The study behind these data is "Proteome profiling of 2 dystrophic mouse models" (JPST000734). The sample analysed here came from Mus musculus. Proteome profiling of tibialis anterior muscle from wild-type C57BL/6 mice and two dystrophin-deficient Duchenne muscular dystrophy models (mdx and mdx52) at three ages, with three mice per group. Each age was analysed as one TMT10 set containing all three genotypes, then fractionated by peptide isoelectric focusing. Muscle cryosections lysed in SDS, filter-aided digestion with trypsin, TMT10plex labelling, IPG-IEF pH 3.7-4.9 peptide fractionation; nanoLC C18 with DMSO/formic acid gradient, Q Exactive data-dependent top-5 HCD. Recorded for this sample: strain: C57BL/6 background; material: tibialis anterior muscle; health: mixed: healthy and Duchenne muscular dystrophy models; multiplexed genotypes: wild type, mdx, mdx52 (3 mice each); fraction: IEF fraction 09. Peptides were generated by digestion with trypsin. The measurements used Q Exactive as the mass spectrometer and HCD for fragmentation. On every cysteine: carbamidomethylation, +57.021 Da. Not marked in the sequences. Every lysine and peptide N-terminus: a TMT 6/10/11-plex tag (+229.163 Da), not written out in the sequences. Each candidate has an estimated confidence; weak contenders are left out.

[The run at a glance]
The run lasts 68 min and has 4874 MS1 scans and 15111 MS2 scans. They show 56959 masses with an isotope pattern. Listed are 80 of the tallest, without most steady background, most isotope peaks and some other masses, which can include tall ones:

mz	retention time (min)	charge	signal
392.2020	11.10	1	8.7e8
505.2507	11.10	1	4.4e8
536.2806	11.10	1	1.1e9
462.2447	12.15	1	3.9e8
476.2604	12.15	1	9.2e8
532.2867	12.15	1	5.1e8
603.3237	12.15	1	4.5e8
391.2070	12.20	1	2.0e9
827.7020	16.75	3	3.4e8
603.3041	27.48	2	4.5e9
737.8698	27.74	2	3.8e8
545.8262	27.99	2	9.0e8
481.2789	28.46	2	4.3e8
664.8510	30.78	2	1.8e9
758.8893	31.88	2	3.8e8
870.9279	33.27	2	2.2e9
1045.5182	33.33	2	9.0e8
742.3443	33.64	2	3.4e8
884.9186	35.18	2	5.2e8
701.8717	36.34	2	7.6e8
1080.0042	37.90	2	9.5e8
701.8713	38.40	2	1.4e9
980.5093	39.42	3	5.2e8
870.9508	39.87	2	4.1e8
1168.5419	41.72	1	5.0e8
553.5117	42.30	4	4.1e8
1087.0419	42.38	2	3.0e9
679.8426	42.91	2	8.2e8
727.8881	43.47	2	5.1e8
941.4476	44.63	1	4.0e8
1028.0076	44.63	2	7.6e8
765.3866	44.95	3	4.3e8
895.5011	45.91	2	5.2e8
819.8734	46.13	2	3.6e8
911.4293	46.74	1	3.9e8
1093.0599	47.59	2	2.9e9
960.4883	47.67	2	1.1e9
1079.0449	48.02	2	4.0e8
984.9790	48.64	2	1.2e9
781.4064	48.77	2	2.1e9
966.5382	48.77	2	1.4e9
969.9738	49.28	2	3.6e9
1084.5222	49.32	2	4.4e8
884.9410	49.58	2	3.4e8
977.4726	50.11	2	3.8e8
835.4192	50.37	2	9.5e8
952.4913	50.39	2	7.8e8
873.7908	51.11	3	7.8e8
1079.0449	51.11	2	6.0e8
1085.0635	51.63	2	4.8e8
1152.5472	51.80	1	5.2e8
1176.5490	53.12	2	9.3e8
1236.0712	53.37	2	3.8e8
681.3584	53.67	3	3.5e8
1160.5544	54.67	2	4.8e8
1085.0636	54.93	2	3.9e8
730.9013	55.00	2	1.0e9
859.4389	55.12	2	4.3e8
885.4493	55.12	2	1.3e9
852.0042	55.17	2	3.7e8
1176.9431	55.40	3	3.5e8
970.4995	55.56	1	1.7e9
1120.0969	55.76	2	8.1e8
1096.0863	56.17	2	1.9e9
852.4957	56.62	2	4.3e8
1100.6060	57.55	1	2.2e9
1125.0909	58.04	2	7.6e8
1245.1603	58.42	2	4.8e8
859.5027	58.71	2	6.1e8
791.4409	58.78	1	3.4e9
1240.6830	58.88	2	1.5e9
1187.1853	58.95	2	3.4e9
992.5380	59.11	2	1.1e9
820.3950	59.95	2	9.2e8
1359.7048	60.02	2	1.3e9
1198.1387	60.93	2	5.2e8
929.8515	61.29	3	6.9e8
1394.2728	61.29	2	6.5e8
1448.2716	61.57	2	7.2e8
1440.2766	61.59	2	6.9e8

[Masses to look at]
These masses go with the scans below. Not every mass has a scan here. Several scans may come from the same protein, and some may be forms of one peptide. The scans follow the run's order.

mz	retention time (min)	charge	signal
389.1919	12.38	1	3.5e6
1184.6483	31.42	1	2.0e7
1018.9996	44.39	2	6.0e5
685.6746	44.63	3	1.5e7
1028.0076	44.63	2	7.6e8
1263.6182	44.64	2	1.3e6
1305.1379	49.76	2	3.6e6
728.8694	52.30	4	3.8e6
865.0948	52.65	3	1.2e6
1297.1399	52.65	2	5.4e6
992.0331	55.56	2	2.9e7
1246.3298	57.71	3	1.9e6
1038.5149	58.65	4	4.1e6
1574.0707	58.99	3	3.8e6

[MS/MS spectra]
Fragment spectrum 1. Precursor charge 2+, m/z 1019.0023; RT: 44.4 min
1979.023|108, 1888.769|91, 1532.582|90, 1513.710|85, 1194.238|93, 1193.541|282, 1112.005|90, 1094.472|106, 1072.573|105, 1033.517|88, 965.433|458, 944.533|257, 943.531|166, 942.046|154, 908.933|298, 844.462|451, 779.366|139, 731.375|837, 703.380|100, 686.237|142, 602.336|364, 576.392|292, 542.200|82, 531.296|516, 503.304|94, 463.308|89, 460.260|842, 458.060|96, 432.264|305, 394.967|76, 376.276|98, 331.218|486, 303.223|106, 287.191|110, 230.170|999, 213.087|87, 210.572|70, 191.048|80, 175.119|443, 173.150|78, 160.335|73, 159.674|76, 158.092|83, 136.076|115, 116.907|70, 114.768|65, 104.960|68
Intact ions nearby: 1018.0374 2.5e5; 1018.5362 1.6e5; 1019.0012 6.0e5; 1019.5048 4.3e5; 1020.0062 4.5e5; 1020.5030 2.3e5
Assignment: TEAAEIVEGED[Dehydrated]SAYSVR 70% / TEAAEIVEGEDS[Dehydrated]AYSVR 5% / TEAAEIVEGEDSAYS[Dehydrated]VR 5%
These differ only in where the modification sits.
Source protein: Filamin-C (Flnc, Q8VHX6)
Ion assignments for the leading candidate: 230.170 cleaved tag; 460.260 b2; 731.375 b5; 531.296 b3; 331.218 b1; 965.433 y9; 844.462 b6; 175.119 y1; 602.336 b4; 432.264 a2; 1193.541 y11; 943.531 b7; 779.366 y7; 136.076 immonium Y; 1094.472 y10; 303.223 a1; 1072.573 b8; 703.380 a5; 503.304 a3; 1513.710 b13; 158.092 y1-NH3

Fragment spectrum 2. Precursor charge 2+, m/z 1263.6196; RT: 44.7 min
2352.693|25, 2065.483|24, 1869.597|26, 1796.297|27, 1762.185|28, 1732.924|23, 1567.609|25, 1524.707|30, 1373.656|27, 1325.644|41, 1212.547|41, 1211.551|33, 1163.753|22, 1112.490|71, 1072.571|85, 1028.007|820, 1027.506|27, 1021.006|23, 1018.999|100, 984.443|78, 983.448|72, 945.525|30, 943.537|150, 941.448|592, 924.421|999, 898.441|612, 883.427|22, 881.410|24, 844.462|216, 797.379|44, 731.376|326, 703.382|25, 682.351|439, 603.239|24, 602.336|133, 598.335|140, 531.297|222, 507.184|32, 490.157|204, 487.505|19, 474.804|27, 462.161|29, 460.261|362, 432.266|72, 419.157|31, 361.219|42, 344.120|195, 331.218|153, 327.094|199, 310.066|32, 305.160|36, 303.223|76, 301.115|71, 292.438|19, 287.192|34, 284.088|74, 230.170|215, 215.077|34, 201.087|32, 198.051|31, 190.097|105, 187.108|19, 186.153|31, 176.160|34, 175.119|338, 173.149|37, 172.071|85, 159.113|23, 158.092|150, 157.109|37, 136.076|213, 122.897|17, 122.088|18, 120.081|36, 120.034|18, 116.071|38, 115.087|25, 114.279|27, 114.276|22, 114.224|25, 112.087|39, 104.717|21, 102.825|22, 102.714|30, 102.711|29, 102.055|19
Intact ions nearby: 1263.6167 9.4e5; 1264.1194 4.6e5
Assignment: TEAAEIVEGEDSAYSVRFVPQ 85%
Source protein: Filamin-C (Flnc, Q8VHX6)
Ion assignments: 898.441 y16^2; 460.261 b2; 731.376 b5; 531.297 b3; 844.462 b6; 230.170 cleaved tag; 136.076 immonium Y; 331.218 b1; 943.537 b7; 602.336 b4; 1018.999 b17^2; 1072.571 b8; 303.223 a1; 432.266 a2; 112.087 immonium R-NH3; 120.081 immonium F; 1373.656 b11; 703.382 a5; 102.055 immonium E

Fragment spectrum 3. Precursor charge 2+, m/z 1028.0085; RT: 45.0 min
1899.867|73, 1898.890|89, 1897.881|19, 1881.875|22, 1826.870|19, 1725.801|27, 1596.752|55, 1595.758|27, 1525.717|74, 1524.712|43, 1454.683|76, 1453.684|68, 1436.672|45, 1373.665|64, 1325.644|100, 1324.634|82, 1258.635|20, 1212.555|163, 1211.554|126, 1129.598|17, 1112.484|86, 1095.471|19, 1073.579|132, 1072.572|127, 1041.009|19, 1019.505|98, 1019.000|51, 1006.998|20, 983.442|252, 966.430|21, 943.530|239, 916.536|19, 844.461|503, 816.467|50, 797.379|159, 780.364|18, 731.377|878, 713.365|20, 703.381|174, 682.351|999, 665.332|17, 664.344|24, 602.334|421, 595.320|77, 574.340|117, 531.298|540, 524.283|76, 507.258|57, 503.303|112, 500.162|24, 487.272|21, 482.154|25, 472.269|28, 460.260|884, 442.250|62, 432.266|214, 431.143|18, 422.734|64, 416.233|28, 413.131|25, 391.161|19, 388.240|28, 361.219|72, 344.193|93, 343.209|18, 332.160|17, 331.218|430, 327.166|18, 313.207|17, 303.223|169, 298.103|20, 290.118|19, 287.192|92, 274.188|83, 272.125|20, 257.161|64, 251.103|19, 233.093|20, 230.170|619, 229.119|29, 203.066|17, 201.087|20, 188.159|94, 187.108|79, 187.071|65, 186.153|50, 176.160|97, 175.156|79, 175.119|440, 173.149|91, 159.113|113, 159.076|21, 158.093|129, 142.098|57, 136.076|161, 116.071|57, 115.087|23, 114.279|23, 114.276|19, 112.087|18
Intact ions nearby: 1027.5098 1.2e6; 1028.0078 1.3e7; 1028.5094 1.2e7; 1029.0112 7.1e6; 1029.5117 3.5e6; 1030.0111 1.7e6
Compared with scan 2, this peptide measures about 471.22 Da lighter. Shared peaks include that scan's b2, b3, b4, b5, b6, b7, b8 and b11.
Assignment: TEAAEIVEGEDSAYSVR 99%
Source protein: Filamin-C (Flnc, Q8VHX6)
Ion assignments: 682.351 y6; 460.260 b2; 731.377 b5; 230.170 cleaved tag; 531.298 b3; 844.461 b6; 175.119 y1; 331.218 b1; 602.334 b4; 983.442 y9; 943.530 b7; 432.266 a2; 703.381 a5; 303.223 a1; 1212.555 y11+i; 136.076 immonium Y; 797.379 y7; 1073.579 b8+i; 158.093 y1-NH3; 1072.572 b8; 1211.554 y11; 574.340 a4; 159.113 int SV-CO; 503.303 a3; 1325.644 y12+i; 1019.505 prec-H2O^2+i; 344.193 y3-NH3; 1112.484 y10; 274.188 y2; 1324.634 y12; 187.108 int SV; 595.320 y5; 524.283 y4; 1454.683 y13+i; 1525.717 y14+i; 361.219 y3; 1453.684 y13; 187.071 int EG; 1373.665 b11; 257.161 y2-NH3; 442.250 b2-H2O; 507.258 y4-NH3; 1019.000 prec-H2O^2; 816.467 a6; 1524.712 y14; 229.119 int VE; 1595.758 y15; 664.344 y6-H2O; 159.076 int SA; 1258.635 b10; 201.087 int EA; 272.125 int EAA; 713.365 b5-H2O; 233.093 int YS-H2O; 251.103 int YS; 431.143 int EGED; 112.087 immonium R-NH3; 343.209 y3-H2O; 203.066 int DS; 1129.598 b9

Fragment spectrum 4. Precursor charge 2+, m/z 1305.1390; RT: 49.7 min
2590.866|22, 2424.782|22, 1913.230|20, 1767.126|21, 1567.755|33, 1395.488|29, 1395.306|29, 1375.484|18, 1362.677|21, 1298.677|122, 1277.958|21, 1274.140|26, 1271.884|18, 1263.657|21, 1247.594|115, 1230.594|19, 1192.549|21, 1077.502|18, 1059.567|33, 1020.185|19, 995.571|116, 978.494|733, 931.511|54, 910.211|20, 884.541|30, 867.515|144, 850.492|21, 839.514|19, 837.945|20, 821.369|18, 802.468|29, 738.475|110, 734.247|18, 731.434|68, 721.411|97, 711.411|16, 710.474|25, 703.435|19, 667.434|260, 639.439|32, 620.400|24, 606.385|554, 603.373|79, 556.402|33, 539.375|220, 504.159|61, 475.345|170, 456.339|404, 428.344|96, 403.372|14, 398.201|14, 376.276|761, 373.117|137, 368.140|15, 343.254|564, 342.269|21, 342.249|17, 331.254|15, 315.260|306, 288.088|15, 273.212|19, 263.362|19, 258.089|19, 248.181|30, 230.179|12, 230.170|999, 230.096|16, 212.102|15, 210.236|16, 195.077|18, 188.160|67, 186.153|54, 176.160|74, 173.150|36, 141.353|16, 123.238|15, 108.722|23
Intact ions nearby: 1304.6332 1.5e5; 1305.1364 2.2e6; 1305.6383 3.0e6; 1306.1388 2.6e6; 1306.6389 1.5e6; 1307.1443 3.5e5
Assignment: LLM[Oxidation]QAEQTSDGPDPCDMVK 99%
Source protein: Voltage-dependent calcium channel subunit alpha-2/delta-1 (Cacna2d1, O08532)
Ion assignments: 230.170 cleaved tag; 376.276 y1; 978.494 y6; 343.254 b1; 606.385 y3; 456.339 b2; 315.260 a1; 667.434 b4-CH4SO; 539.375 b3-CH4SO; 475.345 y2; 867.515 b6-CH4SO; 373.117 int DPC; 1298.677 b10-CH4SO; 995.571 b7-CH4SO; 1247.594 y9; 738.475 b5-CH4SO; 721.411 y4; 428.344 a2; 603.373 b3; 731.434 b4; 504.159 int PCDM; 931.511 b6; 1059.567 b7; 802.468 b5; 1362.677 b10; 703.435 a4; 258.089 int PC; 230.096 int PC-CO

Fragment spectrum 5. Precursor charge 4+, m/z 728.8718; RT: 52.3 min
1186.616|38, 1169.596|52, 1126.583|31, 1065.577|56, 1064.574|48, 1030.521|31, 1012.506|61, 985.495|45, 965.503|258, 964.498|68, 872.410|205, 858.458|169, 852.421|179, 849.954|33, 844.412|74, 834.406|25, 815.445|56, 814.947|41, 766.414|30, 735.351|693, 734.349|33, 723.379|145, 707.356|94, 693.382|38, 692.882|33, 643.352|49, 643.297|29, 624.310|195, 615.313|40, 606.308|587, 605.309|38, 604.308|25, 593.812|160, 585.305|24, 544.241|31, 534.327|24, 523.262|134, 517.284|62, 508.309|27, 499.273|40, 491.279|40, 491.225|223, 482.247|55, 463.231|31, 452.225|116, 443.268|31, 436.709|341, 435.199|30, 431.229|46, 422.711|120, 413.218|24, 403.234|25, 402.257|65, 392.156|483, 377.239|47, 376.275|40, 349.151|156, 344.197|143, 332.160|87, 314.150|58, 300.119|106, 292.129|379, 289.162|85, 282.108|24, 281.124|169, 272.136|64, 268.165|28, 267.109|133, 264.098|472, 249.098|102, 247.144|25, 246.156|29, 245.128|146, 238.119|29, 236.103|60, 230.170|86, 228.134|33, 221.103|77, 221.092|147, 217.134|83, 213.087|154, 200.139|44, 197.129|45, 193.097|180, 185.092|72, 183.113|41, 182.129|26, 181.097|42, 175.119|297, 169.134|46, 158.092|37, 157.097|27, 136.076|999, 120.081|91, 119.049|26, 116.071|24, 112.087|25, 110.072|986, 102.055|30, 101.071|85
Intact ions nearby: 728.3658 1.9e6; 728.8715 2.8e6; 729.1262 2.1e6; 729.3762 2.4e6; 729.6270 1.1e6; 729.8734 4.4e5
Assignment: FNDEHIPDSPFVVPVASLSDDARR 99%
Source protein: Filamin-C (Flnc, Q8VHX6)
Ion assignments: 110.072 immonium H; 735.351 b4; 606.308 b3; 436.709 b5^2; 175.119 y1; 872.410 b5; 858.458 y16^2; 593.812 y11^2; 344.197 int PFV; 300.119 int PDS; 707.356 a4; 120.081 immonium F; 332.160 int SPF; 230.170 cleaved tag; 844.412 a5; 964.498 y18^2; 402.257 y3; 517.284 y4; 314.150 int SPF-H2O; 815.445 y15^2+i; 1169.596 y11-NH3; 643.352 y12^2; 377.239 b1; 431.229 int SPFV; 985.495 b6; 814.947 y15^2; 499.273 y4-H2O; 491.279 b2; 693.382 y13^2+i; 1186.616 y11; 158.092 y1-NH3; 692.882 y13^2; 463.231 int HIPD; 443.268 int PFVV; 544.241 int PDSPF; 102.055 immonium E; 766.414 y14^2; 268.165 int PVA; 112.087 immonium R-NH3; 585.305 y11-NH3^2; 282.108 int PDS-H2O

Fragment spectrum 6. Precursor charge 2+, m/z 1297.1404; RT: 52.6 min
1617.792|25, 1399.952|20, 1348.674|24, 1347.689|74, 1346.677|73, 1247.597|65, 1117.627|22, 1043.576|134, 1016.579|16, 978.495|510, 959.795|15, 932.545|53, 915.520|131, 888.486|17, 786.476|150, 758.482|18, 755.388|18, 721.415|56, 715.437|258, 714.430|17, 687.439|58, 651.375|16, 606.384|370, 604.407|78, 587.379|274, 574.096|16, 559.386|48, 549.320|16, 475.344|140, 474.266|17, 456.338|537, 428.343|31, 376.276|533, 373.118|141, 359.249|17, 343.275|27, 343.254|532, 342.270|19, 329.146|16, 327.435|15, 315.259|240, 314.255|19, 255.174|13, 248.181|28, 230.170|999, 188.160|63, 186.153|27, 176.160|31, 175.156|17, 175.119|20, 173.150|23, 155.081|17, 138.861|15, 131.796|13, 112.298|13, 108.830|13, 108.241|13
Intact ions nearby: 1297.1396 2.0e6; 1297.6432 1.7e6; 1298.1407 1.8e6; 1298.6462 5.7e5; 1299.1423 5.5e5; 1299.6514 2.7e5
Compared with scan 4, this peptide measures about 16.00 Da lighter. The peaks in common include scan 4's b1, b2, y1, y2, y3, y4, y6 and y9. Shifted by that mass: that scan's b3 to 587.379, b4 to 715.437, b5 to 786.476, b6 to 915.520, b7 to 1043.576.
Assignment: LLMQAEQTSDGPDPCDMVK 99%
Source protein: Voltage-dependent calcium channel subunit alpha-2/delta-1 (Cacna2d1, O08532)
Ion assignments: 230.170 cleaved tag; 456.338 b2; 376.276 y1; 343.254 b1; 978.495 y6; 606.384 y3; 587.379 b3; 715.437 b4; 315.259 a1; 786.476 b5; 373.118 int DPC; 475.344 y2; 1043.576 b7; 915.520 b6; 1347.689 b10+i; 1346.677 b10; 1247.597 y9; 687.439 a4; 721.415 y4; 559.386 a3; 428.343 a2; 758.482 a5; 359.249 y1-NH3; 155.081 int GP; 329.146 int QAE

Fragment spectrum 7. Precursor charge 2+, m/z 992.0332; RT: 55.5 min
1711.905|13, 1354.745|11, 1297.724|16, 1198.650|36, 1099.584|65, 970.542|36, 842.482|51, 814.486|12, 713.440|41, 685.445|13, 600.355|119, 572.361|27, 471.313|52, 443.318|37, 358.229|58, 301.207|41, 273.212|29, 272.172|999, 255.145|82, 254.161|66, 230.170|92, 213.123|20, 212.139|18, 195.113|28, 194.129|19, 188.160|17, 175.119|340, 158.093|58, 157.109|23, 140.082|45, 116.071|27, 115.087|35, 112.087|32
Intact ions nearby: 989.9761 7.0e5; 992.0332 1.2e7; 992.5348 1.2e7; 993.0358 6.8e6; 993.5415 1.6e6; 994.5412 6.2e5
Assignment: AGLELEQEVVGLEDPR 99%
Source protein: Nestin (Nes, Q6P5H2)
Ion assignments: 272.172 y2; 175.119 y1; 600.355 b4; 230.170 cleaved tag; 255.145 y2-NH3; 254.161 y2-H2O; 1099.584 b8; 158.093 y1-NH3; 358.229 b2; 471.313 b3; 842.482 b6; 301.207 b1; 713.440 b5; 443.318 a3; 1198.650 b9; 970.542 b7; 112.087 immonium R-NH3; 273.212 a1; 572.361 a4; 157.109 y1-H2O; 1297.724 b10; 685.445 a5; 1711.905 b14; 814.486 a6; 1354.745 b11

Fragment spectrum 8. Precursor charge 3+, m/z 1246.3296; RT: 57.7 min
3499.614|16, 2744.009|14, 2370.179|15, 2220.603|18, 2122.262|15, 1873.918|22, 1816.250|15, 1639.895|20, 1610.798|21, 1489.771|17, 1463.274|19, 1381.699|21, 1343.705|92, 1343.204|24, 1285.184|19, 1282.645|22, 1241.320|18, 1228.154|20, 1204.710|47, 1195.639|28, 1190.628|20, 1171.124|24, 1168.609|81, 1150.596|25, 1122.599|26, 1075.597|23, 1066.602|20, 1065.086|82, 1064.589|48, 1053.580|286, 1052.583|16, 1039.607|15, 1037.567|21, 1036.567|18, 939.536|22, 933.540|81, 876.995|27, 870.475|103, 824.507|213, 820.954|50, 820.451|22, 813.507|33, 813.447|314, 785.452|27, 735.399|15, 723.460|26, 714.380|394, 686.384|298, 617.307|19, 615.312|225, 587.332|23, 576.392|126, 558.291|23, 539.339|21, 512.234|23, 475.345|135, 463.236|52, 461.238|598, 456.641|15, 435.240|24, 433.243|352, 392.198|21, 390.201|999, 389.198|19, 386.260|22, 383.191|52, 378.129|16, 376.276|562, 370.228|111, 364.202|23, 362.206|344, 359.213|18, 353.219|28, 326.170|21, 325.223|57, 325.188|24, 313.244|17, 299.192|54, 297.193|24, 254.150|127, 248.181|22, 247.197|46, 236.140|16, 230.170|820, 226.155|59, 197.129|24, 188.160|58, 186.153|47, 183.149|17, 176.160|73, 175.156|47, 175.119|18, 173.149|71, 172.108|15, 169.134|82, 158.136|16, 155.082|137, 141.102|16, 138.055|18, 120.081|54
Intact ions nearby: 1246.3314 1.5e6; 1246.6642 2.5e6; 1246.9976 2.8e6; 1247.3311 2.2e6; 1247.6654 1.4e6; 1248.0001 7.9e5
Assignment: CAPGVVGPVEADIDFDIIKNDNDTFTVK 99%
Source protein: Filamin-C (Flnc, Q8VHX6)
Ion assignments: 390.201 b1; 230.170 cleaved tag; 461.238 b2; 376.276 y1; 714.380 b5; 433.243 a2; 362.206 a1; 813.447 b6; 686.384 a5; 1053.580 y7; 615.312 b4; 824.507 y5; 155.082 int PG; 475.345 y2; 254.150 int PGV; 576.392 y3; 870.475 b7; 169.134 int PV-CO; 1065.086 y14^2+i; 933.540 y12^2; 1168.609 y8; 120.081 immonium F; 383.191 int GPVE; 1064.589 y14^2; 353.219 int PGVV; 1195.639 b10; 785.452 a6; 876.995 y11^2; 723.460 y4; 1150.596 y8-H2O; 325.188 int APGV; 197.129 int PV; 587.332 int KND; 512.234 int PVEAD; 558.291 b3; 939.536 y6; 820.451 y10^2; 1282.645 y9; 1381.699 b12; 326.170 int PVE; 1639.895 y10; 1285.184 b20^2; 378.129 int DFD

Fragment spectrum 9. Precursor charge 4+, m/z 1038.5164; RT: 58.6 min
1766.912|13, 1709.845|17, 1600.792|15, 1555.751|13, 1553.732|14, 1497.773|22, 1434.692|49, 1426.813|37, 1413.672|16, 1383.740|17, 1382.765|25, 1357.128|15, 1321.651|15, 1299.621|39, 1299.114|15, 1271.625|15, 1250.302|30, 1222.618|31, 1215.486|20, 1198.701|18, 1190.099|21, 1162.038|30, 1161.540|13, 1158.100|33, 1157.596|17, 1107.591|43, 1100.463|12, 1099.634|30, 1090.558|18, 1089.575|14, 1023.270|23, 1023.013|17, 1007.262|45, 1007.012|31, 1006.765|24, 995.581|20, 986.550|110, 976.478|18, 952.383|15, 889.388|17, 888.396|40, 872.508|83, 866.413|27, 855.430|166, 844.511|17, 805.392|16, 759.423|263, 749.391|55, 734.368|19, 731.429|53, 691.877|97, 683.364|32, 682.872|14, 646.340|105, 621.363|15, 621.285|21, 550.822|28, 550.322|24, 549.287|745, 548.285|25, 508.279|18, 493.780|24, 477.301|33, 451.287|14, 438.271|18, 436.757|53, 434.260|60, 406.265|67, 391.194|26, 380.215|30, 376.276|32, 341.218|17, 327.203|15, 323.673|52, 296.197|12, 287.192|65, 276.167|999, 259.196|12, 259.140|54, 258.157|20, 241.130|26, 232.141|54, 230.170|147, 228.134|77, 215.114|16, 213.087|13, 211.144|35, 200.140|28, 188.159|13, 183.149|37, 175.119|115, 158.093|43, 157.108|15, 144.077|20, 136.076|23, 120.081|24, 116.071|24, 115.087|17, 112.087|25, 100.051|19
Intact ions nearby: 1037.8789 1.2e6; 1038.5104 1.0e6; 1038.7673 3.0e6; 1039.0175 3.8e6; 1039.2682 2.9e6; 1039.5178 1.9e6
Assignment: GFDPLLNLVLDGTM[Oxidation]EYM[Oxidation]RDPDDQYKLTEDTR 99%
Source protein: U6 snRNA-associated Sm-like protein LSm7 (Lsm7, Q9CQQ8)
Ion assignments: 276.167 y2; 549.287 b3; 759.423 b5; 855.430 y12^2; 230.170 cleaved tag; 175.119 y1; 986.550 b7; 646.340 b4; 691.877 y9^2; 872.508 b6; 228.134 int LN; 406.265 a2; 287.192 b1; 434.260 b2; 749.391 y10^2; 259.140 y2-NH3; 731.429 a5; 158.093 y1-NH3; 183.149 int PL-CO; 1426.813 b11; 211.144 int PL; 683.364 y9-NH3^2; 1099.634 b8; 200.140 int LN-CO; 391.194 y3; 112.087 immonium R-NH3; 120.081 immonium F; 136.076 immonium Y; 1497.773 y10; 621.285 y5; 258.157 y2-H2O; 734.368 y6; 1198.701 b9; 438.271 int PLLN; 1709.845 y12; 844.511 a6; 341.218 int LLN; 157.108 y1-H2O; 327.203 int NLV; 682.872 y9-H2O^2; 213.087 int DP; 259.196 a1

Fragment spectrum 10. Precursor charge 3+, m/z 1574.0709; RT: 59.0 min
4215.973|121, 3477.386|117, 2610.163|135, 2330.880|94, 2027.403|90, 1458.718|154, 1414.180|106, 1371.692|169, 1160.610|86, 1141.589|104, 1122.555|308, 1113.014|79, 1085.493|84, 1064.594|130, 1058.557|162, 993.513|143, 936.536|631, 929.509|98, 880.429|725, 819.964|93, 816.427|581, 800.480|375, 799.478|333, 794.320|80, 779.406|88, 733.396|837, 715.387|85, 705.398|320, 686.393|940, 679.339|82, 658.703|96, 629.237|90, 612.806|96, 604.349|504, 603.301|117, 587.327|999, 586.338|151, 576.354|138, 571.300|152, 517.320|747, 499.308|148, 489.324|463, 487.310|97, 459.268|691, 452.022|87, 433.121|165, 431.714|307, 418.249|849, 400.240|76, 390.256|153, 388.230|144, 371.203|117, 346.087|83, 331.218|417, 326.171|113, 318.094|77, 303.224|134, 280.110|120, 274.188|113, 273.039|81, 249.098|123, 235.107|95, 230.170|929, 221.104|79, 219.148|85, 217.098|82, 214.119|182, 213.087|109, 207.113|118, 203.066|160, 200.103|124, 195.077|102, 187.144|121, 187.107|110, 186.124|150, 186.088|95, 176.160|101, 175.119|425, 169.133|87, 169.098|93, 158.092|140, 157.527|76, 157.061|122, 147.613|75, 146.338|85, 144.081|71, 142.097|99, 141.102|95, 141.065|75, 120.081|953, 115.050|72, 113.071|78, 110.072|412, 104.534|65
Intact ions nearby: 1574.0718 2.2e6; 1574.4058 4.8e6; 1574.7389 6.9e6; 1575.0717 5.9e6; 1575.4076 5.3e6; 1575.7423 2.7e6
Assignment: TSVSEM[Oxidation]LETLSDDDFVN[Deamidated]VASFNSNAQDVSCFQHLVQANVR 25% / TSVSEM[Oxidation]LETLSDDDFVNVASFN[Deamidated]SNAQDVSCFQHLVQANVR 25% / TSVSEM[Oxidation]LETLSDDDFVNVASFNSN[Deamidated]AQDVSCFQHLVQANVR 25% / TSVSEM[Oxidation]LETLSDDDFVNVASFNSNAQ[Deamidated]DVSCFQHLVQANVR 10%
Source protein: Voltage-dependent calcium channel subunit alpha-2/delta-1 (Cacna2d1, O08532)
Ion assignments for the leading candidate: 587.327 y5; 120.081 immonium F; 686.393 y6; 230.170 cleaved tag; 418.249 b2; 733.396 b5; 517.320 b3; 880.429 b6; 459.268 y4; 936.536 y8; 816.427 b6-CH4SO; 604.349 b4; 489.324 a3; 175.119 y1; 331.218 b1; 110.072 immonium H; 799.478 y7; 705.398 a5; 1122.555 b8; 214.119 int NV; 1371.692 y11; 433.121 int SDDD; 1058.557 b8-CH4SO; 203.066 int SD; 1458.718 y12; 390.256 a2; 586.338 b4-H2O; 186.124 int NV-CO; 499.308 b3-H2O; 388.230 y3; 993.513 b7; 158.092 y1-NH3; 576.354 a4; 303.224 a1; 1064.594 y9; 200.103 int AQ; 207.113 int SF-CO; 371.203 y3-NH3; 274.188 y2; 187.107 int SV; 929.509 b7-CH4SO; 186.088 int NA; 235.107 int SF; 169.098 int SV-H2O; 779.406 y13^2; 715.387 b5-H2O; 346.087 int DDD; 217.098 int SF-H2O; 318.094 int SDD; 400.240 y7^2

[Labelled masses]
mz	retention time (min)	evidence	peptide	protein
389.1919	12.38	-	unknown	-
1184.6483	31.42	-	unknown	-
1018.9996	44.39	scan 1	TEAAEIVEGED[Dehydrated]SAYSVR (site uncertain)	Flnc
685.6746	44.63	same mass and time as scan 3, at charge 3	TEAAEIVEGEDSAYSVR	Flnc
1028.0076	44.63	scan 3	TEAAEIVEGEDSAYSVR	Flnc
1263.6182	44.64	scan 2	TEAAEIVEGEDSAYSVRFVPQ	Flnc
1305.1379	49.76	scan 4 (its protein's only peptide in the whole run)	LLM[Oxidation]QAEQTSDGPDPCDMVK	Cacna2d1 (rests on one peptide)
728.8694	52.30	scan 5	FNDEHIPDSPFVVPVASLSDDARR	Flnc
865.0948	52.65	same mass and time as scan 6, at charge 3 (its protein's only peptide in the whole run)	LLMQAEQTSDGPDPCDMVK	Cacna2d1 (rests on one peptide)
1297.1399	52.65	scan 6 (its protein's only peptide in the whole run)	LLMQAEQTSDGPDPCDMVK	Cacna2d1 (rests on one peptide)
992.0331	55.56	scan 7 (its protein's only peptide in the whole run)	AGLELEQEVVGLEDPR	Nes (rests on one peptide)
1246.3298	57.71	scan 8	CAPGVVGPVEADIDFDIIKNDNDTFTVK	Flnc
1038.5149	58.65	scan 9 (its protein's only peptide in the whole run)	GFDPLLNLVLDGTM[Oxidation]EYM[Oxidation]RDPDDQYKLTEDTR	Lsm7 (rests on one peptide)
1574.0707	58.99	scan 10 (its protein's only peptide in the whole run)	TSVSEM[Oxidation]LETLSDDDFVN[Deamidated]VASFNSNAQDVSCFQHLVQANVR (uncertain)	Cacna2d1 (rests on one peptide)

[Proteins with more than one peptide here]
- Scans 1, 2, 3, 5 and 8: 4 peptides of Filamin-C (Flnc, Q8VHX6). These scans cover residues 806-833, 2262-2282 and 2388-2411 of its 2726 residues.
- Scans 4, 6 and 10: 2 peptides of Voltage-dependent calcium channel subunit alpha-2/delta-1 (Cacna2d1, O08532). These scans cover residues 274-313 and 1030-1048 of its 1103 residues.